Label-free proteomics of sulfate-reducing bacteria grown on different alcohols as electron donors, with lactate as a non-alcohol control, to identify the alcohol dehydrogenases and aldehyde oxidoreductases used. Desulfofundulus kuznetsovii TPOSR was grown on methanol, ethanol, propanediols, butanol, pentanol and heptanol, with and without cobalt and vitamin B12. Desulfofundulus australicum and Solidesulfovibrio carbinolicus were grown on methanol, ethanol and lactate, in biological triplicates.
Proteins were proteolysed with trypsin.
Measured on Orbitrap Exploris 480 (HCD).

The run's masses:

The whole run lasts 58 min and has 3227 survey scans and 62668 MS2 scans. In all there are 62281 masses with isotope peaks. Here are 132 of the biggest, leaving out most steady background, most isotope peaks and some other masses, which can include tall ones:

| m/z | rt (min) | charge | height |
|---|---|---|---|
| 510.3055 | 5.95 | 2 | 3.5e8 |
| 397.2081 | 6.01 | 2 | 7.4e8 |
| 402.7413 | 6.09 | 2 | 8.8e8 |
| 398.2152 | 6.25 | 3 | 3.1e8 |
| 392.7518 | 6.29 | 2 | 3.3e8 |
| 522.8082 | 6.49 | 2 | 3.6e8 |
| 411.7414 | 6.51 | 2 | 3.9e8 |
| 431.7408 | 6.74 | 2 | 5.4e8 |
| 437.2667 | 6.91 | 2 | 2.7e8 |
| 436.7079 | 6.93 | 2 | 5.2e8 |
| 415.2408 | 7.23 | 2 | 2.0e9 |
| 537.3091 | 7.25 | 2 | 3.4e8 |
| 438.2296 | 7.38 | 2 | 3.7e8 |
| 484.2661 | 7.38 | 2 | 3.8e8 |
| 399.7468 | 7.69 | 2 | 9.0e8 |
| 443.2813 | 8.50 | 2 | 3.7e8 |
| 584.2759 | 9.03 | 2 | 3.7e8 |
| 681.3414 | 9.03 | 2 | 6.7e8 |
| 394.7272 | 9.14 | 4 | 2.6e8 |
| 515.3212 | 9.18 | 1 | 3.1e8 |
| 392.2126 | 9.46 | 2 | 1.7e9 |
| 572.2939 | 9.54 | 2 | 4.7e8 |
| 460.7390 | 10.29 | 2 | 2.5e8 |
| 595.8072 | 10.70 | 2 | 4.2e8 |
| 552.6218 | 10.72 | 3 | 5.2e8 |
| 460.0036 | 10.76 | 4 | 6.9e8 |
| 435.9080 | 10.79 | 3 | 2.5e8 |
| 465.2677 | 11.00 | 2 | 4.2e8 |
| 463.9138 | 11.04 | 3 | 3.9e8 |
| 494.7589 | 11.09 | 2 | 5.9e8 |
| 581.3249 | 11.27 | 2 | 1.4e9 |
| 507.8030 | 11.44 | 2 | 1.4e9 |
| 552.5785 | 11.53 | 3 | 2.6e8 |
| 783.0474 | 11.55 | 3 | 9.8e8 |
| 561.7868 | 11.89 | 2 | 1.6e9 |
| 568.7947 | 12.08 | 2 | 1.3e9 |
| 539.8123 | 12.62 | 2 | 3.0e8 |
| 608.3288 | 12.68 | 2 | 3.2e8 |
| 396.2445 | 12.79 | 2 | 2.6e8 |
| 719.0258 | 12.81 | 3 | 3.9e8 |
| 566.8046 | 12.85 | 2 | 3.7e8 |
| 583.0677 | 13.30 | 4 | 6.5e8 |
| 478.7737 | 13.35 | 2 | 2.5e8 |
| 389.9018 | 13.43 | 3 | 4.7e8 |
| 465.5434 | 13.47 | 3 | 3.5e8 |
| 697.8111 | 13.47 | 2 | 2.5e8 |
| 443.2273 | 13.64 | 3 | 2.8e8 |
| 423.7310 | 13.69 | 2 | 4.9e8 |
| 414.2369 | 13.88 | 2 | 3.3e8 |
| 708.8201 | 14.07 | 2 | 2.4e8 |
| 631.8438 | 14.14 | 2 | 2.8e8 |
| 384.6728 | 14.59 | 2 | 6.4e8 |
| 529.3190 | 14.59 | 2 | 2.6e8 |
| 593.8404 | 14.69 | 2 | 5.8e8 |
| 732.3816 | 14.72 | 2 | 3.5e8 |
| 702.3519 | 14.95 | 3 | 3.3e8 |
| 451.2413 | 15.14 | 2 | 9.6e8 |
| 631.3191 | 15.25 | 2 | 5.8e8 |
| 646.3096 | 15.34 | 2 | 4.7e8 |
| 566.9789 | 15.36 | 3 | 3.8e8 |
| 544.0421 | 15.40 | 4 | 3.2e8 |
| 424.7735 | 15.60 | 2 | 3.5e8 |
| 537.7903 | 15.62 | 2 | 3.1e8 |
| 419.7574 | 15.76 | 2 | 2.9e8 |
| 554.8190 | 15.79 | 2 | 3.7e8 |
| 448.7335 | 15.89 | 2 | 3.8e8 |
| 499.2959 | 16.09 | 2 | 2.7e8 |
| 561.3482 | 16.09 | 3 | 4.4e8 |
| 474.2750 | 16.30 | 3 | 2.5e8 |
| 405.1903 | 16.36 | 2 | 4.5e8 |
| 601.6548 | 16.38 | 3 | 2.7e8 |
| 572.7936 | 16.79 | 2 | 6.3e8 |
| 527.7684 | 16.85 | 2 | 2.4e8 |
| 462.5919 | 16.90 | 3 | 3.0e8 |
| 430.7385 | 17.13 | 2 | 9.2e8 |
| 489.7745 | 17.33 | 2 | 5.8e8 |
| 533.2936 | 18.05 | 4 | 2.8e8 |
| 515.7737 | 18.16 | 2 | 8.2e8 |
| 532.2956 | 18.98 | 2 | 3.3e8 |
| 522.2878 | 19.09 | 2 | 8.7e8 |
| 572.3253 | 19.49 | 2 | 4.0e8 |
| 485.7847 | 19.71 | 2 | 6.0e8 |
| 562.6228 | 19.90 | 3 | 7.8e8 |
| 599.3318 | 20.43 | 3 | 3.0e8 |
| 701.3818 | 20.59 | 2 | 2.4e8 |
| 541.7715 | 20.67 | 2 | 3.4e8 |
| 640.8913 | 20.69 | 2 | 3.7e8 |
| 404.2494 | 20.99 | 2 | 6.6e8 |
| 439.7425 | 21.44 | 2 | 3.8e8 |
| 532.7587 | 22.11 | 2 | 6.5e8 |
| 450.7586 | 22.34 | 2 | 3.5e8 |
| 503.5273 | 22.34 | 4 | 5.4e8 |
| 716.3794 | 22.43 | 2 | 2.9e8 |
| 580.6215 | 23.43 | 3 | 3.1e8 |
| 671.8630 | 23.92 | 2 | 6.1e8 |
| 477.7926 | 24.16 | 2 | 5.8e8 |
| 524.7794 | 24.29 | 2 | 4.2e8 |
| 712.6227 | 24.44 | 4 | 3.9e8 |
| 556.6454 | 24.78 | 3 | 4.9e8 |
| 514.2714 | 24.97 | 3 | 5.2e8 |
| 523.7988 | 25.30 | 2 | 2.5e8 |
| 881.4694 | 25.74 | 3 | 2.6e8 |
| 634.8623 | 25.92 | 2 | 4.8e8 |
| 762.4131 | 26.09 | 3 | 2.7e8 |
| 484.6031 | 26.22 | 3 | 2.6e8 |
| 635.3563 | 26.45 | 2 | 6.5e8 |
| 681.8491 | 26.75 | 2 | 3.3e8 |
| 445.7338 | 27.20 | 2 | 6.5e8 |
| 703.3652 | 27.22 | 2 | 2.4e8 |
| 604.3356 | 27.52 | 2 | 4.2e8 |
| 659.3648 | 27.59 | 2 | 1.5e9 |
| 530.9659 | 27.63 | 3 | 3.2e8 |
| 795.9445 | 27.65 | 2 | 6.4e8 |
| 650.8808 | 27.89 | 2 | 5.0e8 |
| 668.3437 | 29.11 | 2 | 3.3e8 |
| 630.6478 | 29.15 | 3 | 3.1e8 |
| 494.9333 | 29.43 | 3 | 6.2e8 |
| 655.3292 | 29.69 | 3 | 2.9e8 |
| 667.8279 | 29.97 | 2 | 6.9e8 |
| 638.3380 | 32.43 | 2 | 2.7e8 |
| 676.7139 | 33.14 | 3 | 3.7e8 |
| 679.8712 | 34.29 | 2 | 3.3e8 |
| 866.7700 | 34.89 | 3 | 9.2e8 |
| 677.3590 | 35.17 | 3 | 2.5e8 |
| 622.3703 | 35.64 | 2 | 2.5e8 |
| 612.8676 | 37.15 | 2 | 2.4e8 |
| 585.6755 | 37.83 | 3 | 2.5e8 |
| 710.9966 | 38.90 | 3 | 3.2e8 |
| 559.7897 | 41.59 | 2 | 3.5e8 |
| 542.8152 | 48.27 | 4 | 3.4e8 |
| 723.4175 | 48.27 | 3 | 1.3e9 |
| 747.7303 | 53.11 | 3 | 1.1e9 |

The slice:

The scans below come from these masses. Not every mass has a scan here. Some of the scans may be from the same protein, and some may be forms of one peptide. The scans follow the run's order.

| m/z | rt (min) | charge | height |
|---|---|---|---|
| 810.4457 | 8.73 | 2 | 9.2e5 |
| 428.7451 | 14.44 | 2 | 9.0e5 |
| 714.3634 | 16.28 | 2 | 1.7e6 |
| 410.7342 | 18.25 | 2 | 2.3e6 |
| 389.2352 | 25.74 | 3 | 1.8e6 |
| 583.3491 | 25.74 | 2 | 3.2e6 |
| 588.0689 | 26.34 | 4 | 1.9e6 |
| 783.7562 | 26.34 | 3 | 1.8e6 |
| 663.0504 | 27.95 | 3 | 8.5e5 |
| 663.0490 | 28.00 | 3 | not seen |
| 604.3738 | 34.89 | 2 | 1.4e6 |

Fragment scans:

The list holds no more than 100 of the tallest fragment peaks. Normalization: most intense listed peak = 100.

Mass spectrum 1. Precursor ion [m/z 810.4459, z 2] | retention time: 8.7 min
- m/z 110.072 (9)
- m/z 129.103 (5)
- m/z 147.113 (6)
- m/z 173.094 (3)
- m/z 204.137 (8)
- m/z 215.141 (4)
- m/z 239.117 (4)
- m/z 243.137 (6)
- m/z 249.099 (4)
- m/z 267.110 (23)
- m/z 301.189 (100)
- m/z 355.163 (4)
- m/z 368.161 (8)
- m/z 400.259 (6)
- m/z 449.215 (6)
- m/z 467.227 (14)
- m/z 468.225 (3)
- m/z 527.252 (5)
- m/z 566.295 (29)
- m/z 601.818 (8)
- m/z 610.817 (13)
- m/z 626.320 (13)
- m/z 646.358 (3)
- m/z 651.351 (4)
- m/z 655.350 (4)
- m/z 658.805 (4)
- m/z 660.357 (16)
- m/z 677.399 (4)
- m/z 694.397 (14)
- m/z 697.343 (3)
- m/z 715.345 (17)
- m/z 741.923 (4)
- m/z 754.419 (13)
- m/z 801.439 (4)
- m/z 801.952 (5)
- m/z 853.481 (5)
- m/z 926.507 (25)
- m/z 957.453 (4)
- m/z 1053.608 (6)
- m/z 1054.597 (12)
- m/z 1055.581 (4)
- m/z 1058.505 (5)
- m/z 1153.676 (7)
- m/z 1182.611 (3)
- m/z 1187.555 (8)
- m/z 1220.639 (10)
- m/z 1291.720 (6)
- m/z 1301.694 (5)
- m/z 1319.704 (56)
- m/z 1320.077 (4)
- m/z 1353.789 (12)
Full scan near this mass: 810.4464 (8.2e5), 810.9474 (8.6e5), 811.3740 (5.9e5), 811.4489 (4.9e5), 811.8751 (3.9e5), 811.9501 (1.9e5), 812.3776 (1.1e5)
Peak assignments: [(147.113, "y1 +K"), (204.137, "y2 +G"), (301.189, "y3 +P"), (400.259, "y4 +V"), (926.507, "y10"), (1054.597, "y11 +K"), (1153.676, "y12 +V"), (1353.789, "y14 +TV"), (677.399, "y14++"), (741.923, "y15++ +E"), (267.110, "b2 +HE"), (368.161, "b3 +T"), (467.227, "b4 +V"), (566.295, "b5 +V"), (694.397, "b6 +K"), (1220.639, "b12"), (610.817, "b12++"), (1319.704, "b13 +V"), (660.357, "b13++"), (129.103, "y1-H2O"), (754.419, "y8-H2O"), (249.099, "b2-H2O"), (449.215, "b4-H2O"), (601.818, "b12-H2O++"), (1301.694, "b13-H2O"), (651.351, "b13-H2O++"), (239.117, "a2"), (1291.720, "a13"), (801.439, "precursor-H2O++"), (173.094, "int(TA)"), (355.163, "int(PGAE)"), (527.252, "int(PGAETA)"), (110.072, "imm. H")]
Match: HETVVKPGAETAVPGK (almost certain)

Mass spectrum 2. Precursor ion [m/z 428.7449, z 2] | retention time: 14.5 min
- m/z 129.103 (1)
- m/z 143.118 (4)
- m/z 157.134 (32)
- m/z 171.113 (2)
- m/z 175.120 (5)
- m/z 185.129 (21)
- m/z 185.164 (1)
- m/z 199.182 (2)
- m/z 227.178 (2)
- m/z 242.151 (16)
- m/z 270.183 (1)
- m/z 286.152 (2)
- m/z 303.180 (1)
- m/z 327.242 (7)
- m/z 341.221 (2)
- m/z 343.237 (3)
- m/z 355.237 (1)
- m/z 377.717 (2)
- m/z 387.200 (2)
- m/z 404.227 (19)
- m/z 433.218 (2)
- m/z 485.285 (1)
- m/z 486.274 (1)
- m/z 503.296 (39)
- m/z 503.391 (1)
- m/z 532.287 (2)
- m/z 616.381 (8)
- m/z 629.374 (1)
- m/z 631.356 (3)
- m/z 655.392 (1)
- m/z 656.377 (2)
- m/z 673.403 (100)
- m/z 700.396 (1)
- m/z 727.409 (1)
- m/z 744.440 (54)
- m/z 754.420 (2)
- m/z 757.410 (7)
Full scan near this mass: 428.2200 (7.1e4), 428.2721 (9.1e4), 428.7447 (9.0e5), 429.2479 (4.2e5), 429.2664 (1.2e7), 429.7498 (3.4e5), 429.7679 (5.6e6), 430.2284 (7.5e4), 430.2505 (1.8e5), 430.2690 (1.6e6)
Peak assignments: [(343.237, "y3 +PVK"), (700.396, "y6 +EDL"), (757.410, "y7 +G"), (129.103, "a2")]
Match: VGEDLPVK (highly likely)
Probably mixed in: ILVVGSGGR/2 at m/z 429.27, with y1 175.120, b2 227.178, y5 433.218, y6 532.287, y7 631.356, y8 744.440

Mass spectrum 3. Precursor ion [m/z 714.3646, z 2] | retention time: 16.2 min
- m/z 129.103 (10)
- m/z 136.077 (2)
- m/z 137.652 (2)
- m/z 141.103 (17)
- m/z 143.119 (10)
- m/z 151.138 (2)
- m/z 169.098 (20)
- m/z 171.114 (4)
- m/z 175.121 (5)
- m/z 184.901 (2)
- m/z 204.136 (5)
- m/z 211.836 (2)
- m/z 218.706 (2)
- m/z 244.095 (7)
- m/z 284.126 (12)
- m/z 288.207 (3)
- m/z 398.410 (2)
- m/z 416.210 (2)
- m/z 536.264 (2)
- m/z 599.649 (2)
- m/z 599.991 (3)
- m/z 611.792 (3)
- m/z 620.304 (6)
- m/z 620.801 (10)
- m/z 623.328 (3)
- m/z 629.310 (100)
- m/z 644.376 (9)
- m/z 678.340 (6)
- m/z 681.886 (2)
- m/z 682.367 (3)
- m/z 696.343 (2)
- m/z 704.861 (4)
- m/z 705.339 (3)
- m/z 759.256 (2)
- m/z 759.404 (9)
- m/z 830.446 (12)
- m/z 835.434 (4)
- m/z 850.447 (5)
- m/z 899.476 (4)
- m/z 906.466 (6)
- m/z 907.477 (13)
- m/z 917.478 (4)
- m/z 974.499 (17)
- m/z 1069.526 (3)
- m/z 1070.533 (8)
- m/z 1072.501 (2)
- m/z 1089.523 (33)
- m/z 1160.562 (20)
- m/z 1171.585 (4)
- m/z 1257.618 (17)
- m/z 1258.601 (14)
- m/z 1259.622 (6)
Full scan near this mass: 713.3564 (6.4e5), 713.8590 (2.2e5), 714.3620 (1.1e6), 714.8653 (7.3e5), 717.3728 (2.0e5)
Peak assignments: [(175.121, "y1 +R"), (288.207, "y2 +L"), (644.376, "y5 +QEV"), (759.404, "y6 +D"), (830.446, "y7 +A"), (917.478, "y8 +S"), (974.499, "y9 +G"), (1089.523, "y10 +D"), (1160.562, "y11 +A"), (1257.618, "y12 +P"), (629.310, "y12++"), (171.114, "b2 +AV"), (899.476, "y8-H2O"), (1072.501, "y10-NH3"), (536.264, "y10-H2O++"), (620.304, "y12-H2O++"), (620.801, "y12-NH3++"), (143.119, "a2"), (141.103, "int(PA-CO)"), (169.098, "int(PA)"), (244.095, "int(DQ)"), (284.126, "int(PAD)")]
Match: AVPADGSADQEVLR (almost certain)

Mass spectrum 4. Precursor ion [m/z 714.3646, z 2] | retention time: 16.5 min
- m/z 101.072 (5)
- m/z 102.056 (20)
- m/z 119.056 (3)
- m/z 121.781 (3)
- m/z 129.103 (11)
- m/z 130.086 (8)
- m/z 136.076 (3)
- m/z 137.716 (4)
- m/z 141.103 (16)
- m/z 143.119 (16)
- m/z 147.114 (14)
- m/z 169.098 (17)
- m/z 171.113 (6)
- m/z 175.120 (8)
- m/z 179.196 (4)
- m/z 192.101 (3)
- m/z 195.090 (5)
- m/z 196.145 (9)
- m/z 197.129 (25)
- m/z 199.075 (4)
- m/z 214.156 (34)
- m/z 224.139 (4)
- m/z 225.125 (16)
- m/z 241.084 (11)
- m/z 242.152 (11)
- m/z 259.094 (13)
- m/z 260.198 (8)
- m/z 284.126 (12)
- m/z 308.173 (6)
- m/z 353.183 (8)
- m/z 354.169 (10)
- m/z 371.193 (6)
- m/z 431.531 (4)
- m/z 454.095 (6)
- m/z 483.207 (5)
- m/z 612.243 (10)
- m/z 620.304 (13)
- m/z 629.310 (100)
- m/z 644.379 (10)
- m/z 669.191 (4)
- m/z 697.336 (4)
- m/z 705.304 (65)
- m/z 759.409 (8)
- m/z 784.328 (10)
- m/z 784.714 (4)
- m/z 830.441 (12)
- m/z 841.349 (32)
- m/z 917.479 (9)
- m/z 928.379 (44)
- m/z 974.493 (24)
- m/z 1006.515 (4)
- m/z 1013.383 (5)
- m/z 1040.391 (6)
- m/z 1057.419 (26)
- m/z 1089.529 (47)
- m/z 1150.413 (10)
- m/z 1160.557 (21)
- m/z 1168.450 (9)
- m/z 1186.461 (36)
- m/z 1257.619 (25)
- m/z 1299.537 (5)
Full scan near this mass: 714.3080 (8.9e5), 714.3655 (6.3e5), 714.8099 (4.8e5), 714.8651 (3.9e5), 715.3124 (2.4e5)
The same precursor as scan 3 and at about the same time. Recurring here: that scan's y6, y7, y8, y9, y10, y11, y12 and y12++.
Peak assignments: [(175.120, "y1 +R"), (644.379, "y5"), (759.409, "y6 +D"), (830.441, "y7 +A"), (917.479, "y8 +S"), (974.493, "y9 +G"), (1089.529, "y10 +D"), (1160.557, "y11 +A"), (1257.619, "y12 +P"), (629.310, "y12++"), (171.113, "b2 +AV"), (620.304, "y12-H2O++"), (143.119, "a2"), (284.126, "int(PAD)"), (101.072, "imm. Q"), (102.056, "imm. E")]
Match: AVPADGSADQEVLR (almost certain)

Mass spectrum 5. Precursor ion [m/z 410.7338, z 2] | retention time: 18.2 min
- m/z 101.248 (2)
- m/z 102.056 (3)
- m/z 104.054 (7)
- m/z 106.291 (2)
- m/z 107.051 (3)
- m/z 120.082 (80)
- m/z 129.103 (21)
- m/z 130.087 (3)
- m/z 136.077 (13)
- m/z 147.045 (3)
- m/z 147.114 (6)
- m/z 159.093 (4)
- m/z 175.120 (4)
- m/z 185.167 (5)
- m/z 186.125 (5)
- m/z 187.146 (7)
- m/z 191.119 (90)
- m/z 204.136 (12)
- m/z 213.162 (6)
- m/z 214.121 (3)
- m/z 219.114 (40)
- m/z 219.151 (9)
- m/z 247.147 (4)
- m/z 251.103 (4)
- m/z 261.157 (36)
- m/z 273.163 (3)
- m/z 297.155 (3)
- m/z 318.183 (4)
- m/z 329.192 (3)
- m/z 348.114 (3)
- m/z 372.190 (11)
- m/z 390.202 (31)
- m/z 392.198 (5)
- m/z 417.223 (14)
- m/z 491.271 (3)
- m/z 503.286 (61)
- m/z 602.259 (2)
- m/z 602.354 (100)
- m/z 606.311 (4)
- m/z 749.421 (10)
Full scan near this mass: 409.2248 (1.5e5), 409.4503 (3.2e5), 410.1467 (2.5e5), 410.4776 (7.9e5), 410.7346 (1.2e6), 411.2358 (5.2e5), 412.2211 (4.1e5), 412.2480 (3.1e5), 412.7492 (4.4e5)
Peak assignments: [(147.114, "y1 +K"), (204.136, "y2 +G"), (261.157, "y3 +G"), (390.202, "y4 +E"), (503.286, "y5 +L"), (602.354, "y6 +V"), (749.421, "y7 +F"), (219.114, "b2 +AF"), (318.183, "b3 +V"), (129.103, "y1-H2O"), (130.087, "y1-NH3"), (186.125, "y2-H2O"), (372.190, "y4-H2O"), (191.119, "a2"), (185.167, "int(VL-CO)"), (213.162, "int(VL)"), (219.151, "int(FV-CO)"), (247.147, "int(FV)"), (102.056, "imm. E"), (120.082, "imm. F")]
Match: AFVLEGGK (almost certain)

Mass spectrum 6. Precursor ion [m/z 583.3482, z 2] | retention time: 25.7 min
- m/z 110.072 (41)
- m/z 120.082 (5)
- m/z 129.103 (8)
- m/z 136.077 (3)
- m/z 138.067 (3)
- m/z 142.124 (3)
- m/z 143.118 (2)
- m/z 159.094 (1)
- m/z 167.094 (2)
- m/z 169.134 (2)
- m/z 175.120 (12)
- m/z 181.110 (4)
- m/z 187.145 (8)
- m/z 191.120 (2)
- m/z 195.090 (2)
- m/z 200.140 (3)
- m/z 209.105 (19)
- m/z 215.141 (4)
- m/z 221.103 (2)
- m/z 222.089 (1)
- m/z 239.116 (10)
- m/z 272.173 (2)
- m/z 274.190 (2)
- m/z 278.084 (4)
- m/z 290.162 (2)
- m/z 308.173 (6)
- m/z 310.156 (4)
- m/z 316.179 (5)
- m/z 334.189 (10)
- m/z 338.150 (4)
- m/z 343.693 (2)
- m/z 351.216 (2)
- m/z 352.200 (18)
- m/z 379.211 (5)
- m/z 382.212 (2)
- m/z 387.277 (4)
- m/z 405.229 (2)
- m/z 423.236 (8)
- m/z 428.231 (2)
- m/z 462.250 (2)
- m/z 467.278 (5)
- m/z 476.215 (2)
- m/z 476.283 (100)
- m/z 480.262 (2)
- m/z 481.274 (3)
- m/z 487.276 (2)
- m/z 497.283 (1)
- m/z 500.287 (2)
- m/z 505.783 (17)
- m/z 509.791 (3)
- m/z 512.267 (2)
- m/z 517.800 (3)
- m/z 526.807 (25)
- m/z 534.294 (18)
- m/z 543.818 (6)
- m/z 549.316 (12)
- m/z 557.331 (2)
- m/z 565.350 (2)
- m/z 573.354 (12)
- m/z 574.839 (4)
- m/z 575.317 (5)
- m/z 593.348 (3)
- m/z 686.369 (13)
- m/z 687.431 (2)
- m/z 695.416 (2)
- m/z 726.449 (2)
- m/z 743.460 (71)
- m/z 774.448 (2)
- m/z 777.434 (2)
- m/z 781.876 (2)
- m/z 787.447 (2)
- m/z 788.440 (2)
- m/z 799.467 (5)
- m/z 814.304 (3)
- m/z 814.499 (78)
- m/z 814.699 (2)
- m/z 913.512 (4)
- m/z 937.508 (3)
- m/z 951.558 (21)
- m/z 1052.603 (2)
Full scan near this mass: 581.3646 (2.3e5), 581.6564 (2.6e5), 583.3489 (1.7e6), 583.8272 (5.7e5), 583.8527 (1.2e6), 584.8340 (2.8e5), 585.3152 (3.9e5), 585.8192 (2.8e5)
Peak assignments: [(175.120, "y1 +R"), (274.190, "y2 +V"), (387.277, "y3 +L"), (573.354, "y4 +W"), (743.460, "y6 +GL"), (814.499, "y7 +A"), (951.558, "y8 +H"), (476.283, "y8++"), (1052.603, "y9 +T"), (526.807, "y9++"), (215.141, "b2 +LT"), (352.200, "b3 +H"), (423.236, "b4 +A"), (480.262, "b5 +G"), (593.348, "b6 +L"), (517.800, "y9-H2O++"), (334.189, "b3-H2O"), (405.229, "b4-H2O"), (462.250, "b5-H2O"), (187.145, "a2"), (565.350, "a6"), (574.839, "precursor-NH3++"), (181.110, "int(HA-CO)"), (209.105, "int(HA)"), (221.103, "int(TH-H2O)"), (239.116, "int(TH)"), (310.156, "int(THA)"), (379.211, "int(HAGL)"), (428.231, "int(AGLW)"), (110.072, "imm. H"), (159.094, "imm. W")]
Match: LTHAGLWLVR (almost certain)

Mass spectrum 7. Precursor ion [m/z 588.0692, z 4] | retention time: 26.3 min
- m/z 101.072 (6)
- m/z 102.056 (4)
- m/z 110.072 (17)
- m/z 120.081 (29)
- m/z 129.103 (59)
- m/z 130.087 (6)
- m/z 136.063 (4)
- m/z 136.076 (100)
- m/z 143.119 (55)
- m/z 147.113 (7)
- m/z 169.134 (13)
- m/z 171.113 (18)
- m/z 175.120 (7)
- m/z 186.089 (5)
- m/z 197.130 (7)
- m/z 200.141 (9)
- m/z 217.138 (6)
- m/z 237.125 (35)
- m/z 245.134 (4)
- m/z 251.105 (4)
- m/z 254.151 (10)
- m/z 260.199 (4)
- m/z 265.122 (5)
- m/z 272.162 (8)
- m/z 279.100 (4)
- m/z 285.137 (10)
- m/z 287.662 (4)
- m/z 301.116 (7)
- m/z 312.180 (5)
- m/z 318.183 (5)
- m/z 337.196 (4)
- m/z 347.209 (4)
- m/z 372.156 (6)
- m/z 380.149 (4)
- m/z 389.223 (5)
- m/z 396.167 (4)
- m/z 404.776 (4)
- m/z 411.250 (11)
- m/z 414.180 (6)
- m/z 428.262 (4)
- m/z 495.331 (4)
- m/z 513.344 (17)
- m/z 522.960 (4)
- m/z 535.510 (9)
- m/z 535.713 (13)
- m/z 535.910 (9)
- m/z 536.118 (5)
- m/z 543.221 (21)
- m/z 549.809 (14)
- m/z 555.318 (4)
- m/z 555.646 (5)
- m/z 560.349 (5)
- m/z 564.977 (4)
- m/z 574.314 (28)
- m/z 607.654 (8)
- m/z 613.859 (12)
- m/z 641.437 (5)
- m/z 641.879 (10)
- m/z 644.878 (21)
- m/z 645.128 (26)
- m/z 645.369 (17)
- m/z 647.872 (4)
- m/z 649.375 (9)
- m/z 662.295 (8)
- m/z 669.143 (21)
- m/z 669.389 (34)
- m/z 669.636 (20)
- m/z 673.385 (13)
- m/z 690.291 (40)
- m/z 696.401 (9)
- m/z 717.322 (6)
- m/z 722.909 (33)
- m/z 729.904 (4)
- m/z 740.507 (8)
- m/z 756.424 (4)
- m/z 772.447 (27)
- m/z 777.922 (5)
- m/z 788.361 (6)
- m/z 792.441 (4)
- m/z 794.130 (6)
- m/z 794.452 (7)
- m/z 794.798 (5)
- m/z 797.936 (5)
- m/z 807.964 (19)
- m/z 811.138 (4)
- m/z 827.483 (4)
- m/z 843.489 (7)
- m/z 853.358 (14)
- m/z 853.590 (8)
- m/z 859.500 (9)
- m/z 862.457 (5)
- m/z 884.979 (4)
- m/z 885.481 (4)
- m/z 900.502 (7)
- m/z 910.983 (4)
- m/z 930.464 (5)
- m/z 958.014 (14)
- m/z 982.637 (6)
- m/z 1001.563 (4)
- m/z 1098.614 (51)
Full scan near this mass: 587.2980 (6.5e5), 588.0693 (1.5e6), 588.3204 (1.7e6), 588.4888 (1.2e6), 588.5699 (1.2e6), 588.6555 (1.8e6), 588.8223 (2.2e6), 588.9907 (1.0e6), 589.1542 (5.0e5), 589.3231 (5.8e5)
Peak assignments: [(175.120, "y1 +R"), (312.180, "y2 +H"), (411.250, "y3 +V"), (574.314, "y4 +Y"), (287.662, "y4++"), (673.385, "y5 +V"), (337.196, "y5++"), (843.489, "y7 +GI"), (1001.563, "y9 +GT"), (1098.614, "y10 +P"), (549.809, "y10++"), (613.859, "y11++ +K"), (649.375, "y12++ +A"), (722.909, "y13++ +F"), (772.447, "y14++ +V"), (807.964, "y15++ +A"), (900.502, "y17++ +GQ"), (958.014, "y18++ +D"), (171.113, "b2 +GL"), (272.162, "b3 +T"), (254.151, "b3-H2O"), (717.322, "b7-H2O"), (788.361, "b8-H2O"), (143.119, "a2"), (186.089, "int(GQ)"), (200.141, "int(AK)"), (237.125, "int(TY-CO)"), (251.105, "int(YD-CO)"), (265.122, "int(TY)"), (279.100, "int(YD)"), (301.116, "int(DGQ)"), (318.183, "int(AVF)"), (347.209, "int(FAK)"), (372.156, "int(DGQA)"), (380.149, "int(TYD)"), (389.223, "int(AVFA)"), (101.072, "imm. Q"), (110.072, "imm. H"), (120.081, "imm. F"), (136.076, "imm. Y")]
Match: GLTYDGQAVFAKPGTGIVYVHR (almost certain)

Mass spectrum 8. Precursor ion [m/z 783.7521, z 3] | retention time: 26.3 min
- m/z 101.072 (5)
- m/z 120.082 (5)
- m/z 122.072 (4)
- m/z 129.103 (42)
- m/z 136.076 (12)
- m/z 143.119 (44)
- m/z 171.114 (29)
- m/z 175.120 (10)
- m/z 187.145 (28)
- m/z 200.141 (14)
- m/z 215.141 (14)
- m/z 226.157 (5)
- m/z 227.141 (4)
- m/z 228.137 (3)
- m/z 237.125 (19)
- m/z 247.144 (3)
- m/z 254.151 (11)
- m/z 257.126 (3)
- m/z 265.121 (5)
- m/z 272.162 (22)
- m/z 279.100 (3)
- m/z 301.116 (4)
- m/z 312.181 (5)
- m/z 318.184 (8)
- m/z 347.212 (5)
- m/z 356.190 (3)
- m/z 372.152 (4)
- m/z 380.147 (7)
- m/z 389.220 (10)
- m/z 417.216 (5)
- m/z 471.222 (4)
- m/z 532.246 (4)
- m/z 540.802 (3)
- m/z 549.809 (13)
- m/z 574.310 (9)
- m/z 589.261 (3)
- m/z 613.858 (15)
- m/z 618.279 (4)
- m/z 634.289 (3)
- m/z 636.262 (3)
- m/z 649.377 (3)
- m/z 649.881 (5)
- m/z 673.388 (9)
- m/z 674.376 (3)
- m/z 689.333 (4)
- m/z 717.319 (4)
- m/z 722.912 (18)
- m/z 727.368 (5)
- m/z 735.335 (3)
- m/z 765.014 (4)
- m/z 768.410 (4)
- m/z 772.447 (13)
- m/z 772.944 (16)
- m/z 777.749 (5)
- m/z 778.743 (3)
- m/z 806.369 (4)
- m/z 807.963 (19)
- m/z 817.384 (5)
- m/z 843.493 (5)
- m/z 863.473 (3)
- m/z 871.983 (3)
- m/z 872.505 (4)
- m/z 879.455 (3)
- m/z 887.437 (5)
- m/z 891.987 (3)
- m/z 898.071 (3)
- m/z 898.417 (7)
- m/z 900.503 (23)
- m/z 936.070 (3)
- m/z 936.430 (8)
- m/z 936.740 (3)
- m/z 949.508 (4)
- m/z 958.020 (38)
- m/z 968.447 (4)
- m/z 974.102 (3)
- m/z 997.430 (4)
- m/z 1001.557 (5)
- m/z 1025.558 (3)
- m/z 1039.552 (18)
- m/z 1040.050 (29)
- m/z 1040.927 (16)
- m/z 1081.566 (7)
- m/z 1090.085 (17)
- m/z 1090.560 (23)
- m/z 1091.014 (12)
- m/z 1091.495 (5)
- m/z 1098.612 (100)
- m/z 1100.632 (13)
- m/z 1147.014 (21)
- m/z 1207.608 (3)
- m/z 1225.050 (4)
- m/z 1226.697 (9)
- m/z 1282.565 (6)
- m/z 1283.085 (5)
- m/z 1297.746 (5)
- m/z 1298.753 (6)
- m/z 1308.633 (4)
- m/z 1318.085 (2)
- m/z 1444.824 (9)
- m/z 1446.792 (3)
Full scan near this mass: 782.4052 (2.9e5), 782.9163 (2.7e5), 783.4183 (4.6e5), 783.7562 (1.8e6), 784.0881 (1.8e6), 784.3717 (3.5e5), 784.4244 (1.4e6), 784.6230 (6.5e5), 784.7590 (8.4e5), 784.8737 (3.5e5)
Same neutral mass as scan 7, in a different charge state and at about the same time. Recurring here: that scan's y10++, y11++, y12++, y13++, y14++, y15++, y17++ and y18++.
Peak assignments: [(175.120, "y1 +R"), (312.181, "y2 +H"), (574.310, "y4 +YV"), (673.388, "y5 +V"), (843.493, "y7 +GI"), (1001.557, "y9 +GT"), (1098.612, "y10 +P"), (549.809, "y10++"), (1226.697, "y11 +K"), (613.858, "y11++"), (1297.746, "y12 +A"), (649.377, "y12++"), (1444.824, "y13 +F"), (722.912, "y13++"), (772.447, "y14++ +V"), (807.963, "y15++ +A"), (871.983, "y16++ +Q"), (900.503, "y17++ +G"), (958.020, "y18++ +D"), (1039.552, "y19++ +Y"), (1090.085, "y20++ +T"), (171.114, "b2 +GL"), (272.162, "b3 +T"), (735.335, "b7"), (806.369, "b8 +A"), (540.802, "y10-H2O++"), (863.473, "y16-NH3++"), (891.987, "y17-NH3++"), (949.508, "y18-NH3++"), (254.151, "b3-H2O"), (417.216, "b4-H2O"), (532.246, "b5-H2O"), (589.261, "b6-H2O"), (717.319, "b7-H2O"), (887.437, "b9-H2O"), (143.119, "a2"), (777.749, "precursor-H2O+++"), (187.145, "int(LT-CO)"), (200.141, "int(AK)"), (215.141, "int(LT)"), (226.157, "int(KP)"), (237.125, "int(TY-CO)"), (247.144, "int(VF)"), (257.126, "int(GQA)"), (265.121, "int(TY)"), (279.100, "int(YD)"), (301.116, "int(DGQ)"), (318.184, "int(AVF)"), (347.212, "int(FAK)"), (372.152, "int(DGQA)"), (380.147, "int(TYD)"), (389.220, "int(AVFA)"), (101.072, "imm. Q"), (120.082, "imm. F"), (136.076, "imm. Y"), (772.944, "y14++ isotope"), (1040.050, "y19++ isotope"), (1298.753, "y12 isotope")]
Match: GLTYDGQAVFAKPGTGIVYVHR (almost certain)

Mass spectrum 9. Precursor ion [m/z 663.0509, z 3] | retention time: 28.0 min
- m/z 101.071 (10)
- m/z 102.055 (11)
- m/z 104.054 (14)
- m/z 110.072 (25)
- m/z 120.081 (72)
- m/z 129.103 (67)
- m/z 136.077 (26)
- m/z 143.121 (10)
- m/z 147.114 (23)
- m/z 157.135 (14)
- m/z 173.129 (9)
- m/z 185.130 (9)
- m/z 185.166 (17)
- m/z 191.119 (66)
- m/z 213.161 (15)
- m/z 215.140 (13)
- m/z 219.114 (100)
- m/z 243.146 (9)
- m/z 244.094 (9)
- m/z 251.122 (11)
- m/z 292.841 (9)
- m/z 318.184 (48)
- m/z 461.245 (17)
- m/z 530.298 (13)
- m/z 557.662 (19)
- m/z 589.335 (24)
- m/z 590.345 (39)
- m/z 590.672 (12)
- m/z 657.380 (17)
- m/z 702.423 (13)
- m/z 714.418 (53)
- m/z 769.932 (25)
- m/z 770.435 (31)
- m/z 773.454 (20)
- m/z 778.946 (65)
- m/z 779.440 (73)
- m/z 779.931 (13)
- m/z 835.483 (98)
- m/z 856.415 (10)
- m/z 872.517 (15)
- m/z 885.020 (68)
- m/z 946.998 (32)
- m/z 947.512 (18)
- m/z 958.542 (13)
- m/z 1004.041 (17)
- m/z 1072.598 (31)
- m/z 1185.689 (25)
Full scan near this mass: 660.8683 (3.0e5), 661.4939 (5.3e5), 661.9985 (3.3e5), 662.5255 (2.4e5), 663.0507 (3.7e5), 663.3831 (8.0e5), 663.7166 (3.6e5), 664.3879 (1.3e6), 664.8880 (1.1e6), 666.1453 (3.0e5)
Against scan 5, the neutral mass is about 1166.68 Da heavier. Recurring here: that scan's b2, b3 and y1.
Peak assignments: [(147.114, "y1 +K"), (461.245, "y4 +ANE"), (589.335, "y5 +K"), (702.423, "y6 +L"), (773.454, "y7 +A"), (872.517, "y8 +V"), (1072.598, "y10 +AE"), (1185.689, "y11 +L"), (714.418, "y14++ +GGK"), (778.946, "y15++ +E"), (835.483, "y16++ +L"), (885.020, "y17++ +V"), (590.345, "y17+++"), (958.542, "y18++ +F"), (219.114, "b2 +AF"), (318.184, "b3 +V"), (129.103, "y1-H2O"), (769.932, "y15-H2O++"), (770.435, "y15-NH3++"), (191.119, "a2"), (657.380, "precursor-NH3+++"), (157.135, "int(LA-CO)"), (185.130, "int(LA)"), (185.166, "int(VL-CO)"), (213.161, "int(VL)"), (243.146, "int(GGK)"), (244.094, "int(NE)"), (102.055, "imm. E"), (120.081, "imm. F")]
Match: AFVLEGGKLAEVALKANEK (almost certain)

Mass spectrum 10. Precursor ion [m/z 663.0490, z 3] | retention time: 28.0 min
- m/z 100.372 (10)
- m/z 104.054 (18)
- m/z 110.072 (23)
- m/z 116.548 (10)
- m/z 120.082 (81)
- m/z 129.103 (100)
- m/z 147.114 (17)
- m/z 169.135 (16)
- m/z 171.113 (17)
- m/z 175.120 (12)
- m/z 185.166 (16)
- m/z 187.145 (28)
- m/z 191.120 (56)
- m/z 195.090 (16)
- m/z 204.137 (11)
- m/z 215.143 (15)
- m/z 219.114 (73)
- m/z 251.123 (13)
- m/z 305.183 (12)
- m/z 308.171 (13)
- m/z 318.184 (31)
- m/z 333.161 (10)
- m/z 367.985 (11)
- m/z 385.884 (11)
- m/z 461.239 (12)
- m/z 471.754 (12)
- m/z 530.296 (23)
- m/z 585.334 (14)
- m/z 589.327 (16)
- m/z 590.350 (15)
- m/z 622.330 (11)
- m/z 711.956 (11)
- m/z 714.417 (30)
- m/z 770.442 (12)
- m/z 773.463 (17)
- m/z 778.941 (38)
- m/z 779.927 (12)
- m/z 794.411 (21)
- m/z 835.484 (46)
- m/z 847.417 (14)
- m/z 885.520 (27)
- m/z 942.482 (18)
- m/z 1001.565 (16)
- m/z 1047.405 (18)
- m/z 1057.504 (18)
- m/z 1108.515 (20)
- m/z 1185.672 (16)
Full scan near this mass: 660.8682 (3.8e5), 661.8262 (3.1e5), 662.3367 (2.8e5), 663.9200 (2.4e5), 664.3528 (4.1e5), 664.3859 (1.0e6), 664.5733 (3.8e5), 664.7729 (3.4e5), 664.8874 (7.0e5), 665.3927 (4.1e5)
Same precursor as scan 9 and at about the same time. The peaks in common include scan 9's y4, y5, y7, y11, y14++, y15++, y16++ and y17+++.
Peak assignments: [(147.114, "y1 +K"), (461.239, "y4 +ANE"), (589.327, "y5 +K"), (773.463, "y7 +AL"), (1001.565, "y9 +EV"), (1185.672, "y11 +LA"), (714.417, "y14++ +GGK"), (778.941, "y15++ +E"), (835.484, "y16++ +L"), (590.350, "y17+++ +V"), (219.114, "b2 +AF"), (318.184, "b3 +V"), (129.103, "y1-H2O"), (191.120, "a2"), (171.113, "int(VA)"), (120.082, "imm. F")]
Match: AFVLEGGKLAEVALKANEK (almost certain)

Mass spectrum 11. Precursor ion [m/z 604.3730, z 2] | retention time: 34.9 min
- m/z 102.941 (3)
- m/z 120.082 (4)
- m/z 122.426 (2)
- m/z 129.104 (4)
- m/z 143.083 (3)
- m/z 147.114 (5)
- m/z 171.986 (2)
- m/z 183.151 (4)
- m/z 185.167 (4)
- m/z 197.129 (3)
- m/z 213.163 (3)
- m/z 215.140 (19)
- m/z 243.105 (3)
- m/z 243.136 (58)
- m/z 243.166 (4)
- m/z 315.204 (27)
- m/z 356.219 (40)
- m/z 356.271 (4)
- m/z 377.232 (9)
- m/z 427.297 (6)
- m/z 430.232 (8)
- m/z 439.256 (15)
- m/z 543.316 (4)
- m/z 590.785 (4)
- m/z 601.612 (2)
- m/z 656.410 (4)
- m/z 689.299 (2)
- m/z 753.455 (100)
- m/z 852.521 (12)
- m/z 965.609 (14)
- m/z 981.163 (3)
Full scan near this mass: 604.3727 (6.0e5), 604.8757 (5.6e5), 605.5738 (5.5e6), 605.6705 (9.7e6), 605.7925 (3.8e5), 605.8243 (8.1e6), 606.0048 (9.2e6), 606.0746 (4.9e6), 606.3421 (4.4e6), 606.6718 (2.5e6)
Peak assignments: [(147.114, "y1 +K"), (315.204, "y3 +PA"), (430.232, "y4 +D"), (543.316, "y5 +I"), (656.410, "y6 +L"), (753.455, "y7 +P"), (377.232, "y7++"), (852.521, "y8 +V"), (965.609, "y9 +L"), (243.136, "b2 +LE"), (356.219, "b3 +L"), (129.104, "y1-H2O"), (215.140, "a2"), (185.167, "int(LV-CO)"), (197.129, "int(VP)"), (213.163, "int(LV)"), (439.256, "int(ELVP)")]
Match: LELVPLIDPAK (almost certain)

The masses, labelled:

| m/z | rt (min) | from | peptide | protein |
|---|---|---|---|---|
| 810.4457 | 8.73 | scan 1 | HETVVKPGAETAVPGK | DUF4198 domain-containing protein (A0A4P6HQF3) |
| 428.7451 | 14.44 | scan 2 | VGEDLPVK | DUF4198 domain-containing protein (A0A4P6HQF3) |
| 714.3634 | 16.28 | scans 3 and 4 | AVPADGSADQEVLR | DUF4198 domain-containing protein (A0A4P6HQF3) |
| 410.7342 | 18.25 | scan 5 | AFVLEGGK | DUF4198 domain-containing protein (A0A4P6HQF3) |
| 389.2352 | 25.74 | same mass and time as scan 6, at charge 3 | LTHAGLWLVR | DUF4198 domain-containing protein (A0A4P6HQF3) |
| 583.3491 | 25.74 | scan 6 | LTHAGLWLVR | DUF4198 domain-containing protein (A0A4P6HQF3) |
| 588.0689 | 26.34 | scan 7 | GLTYDGQAVFAKPGTGIVYVHR | DUF4198 domain-containing protein (A0A4P6HQF3) |
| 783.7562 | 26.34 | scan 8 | GLTYDGQAVFAKPGTGIVYVHR | DUF4198 domain-containing protein (A0A4P6HQF3) |
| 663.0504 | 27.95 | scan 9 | AFVLEGGKLAEVALKANEK | DUF4198 domain-containing protein (A0A4P6HQF3) |
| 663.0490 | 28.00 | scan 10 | AFVLEGGKLAEVALKANEK | DUF4198 domain-containing protein (A0A4P6HQF3) |
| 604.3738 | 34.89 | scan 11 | LELVPLIDPAK | DUF4198 domain-containing protein (A0A4P6HQF3) |

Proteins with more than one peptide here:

- Scans 1, 2, 3, 4, 5, 6, 7, 8, 9, 10 and 11: 8 peptides of DUF4198 domain-containing protein (C3Y92_17885, A0A4P6HQF3, Solidesulfovibrio carbinolicus). These scans cover residues 25-40, 66-106, 160-170, 173-180, 222-231 and 236-249 of its 257 residues.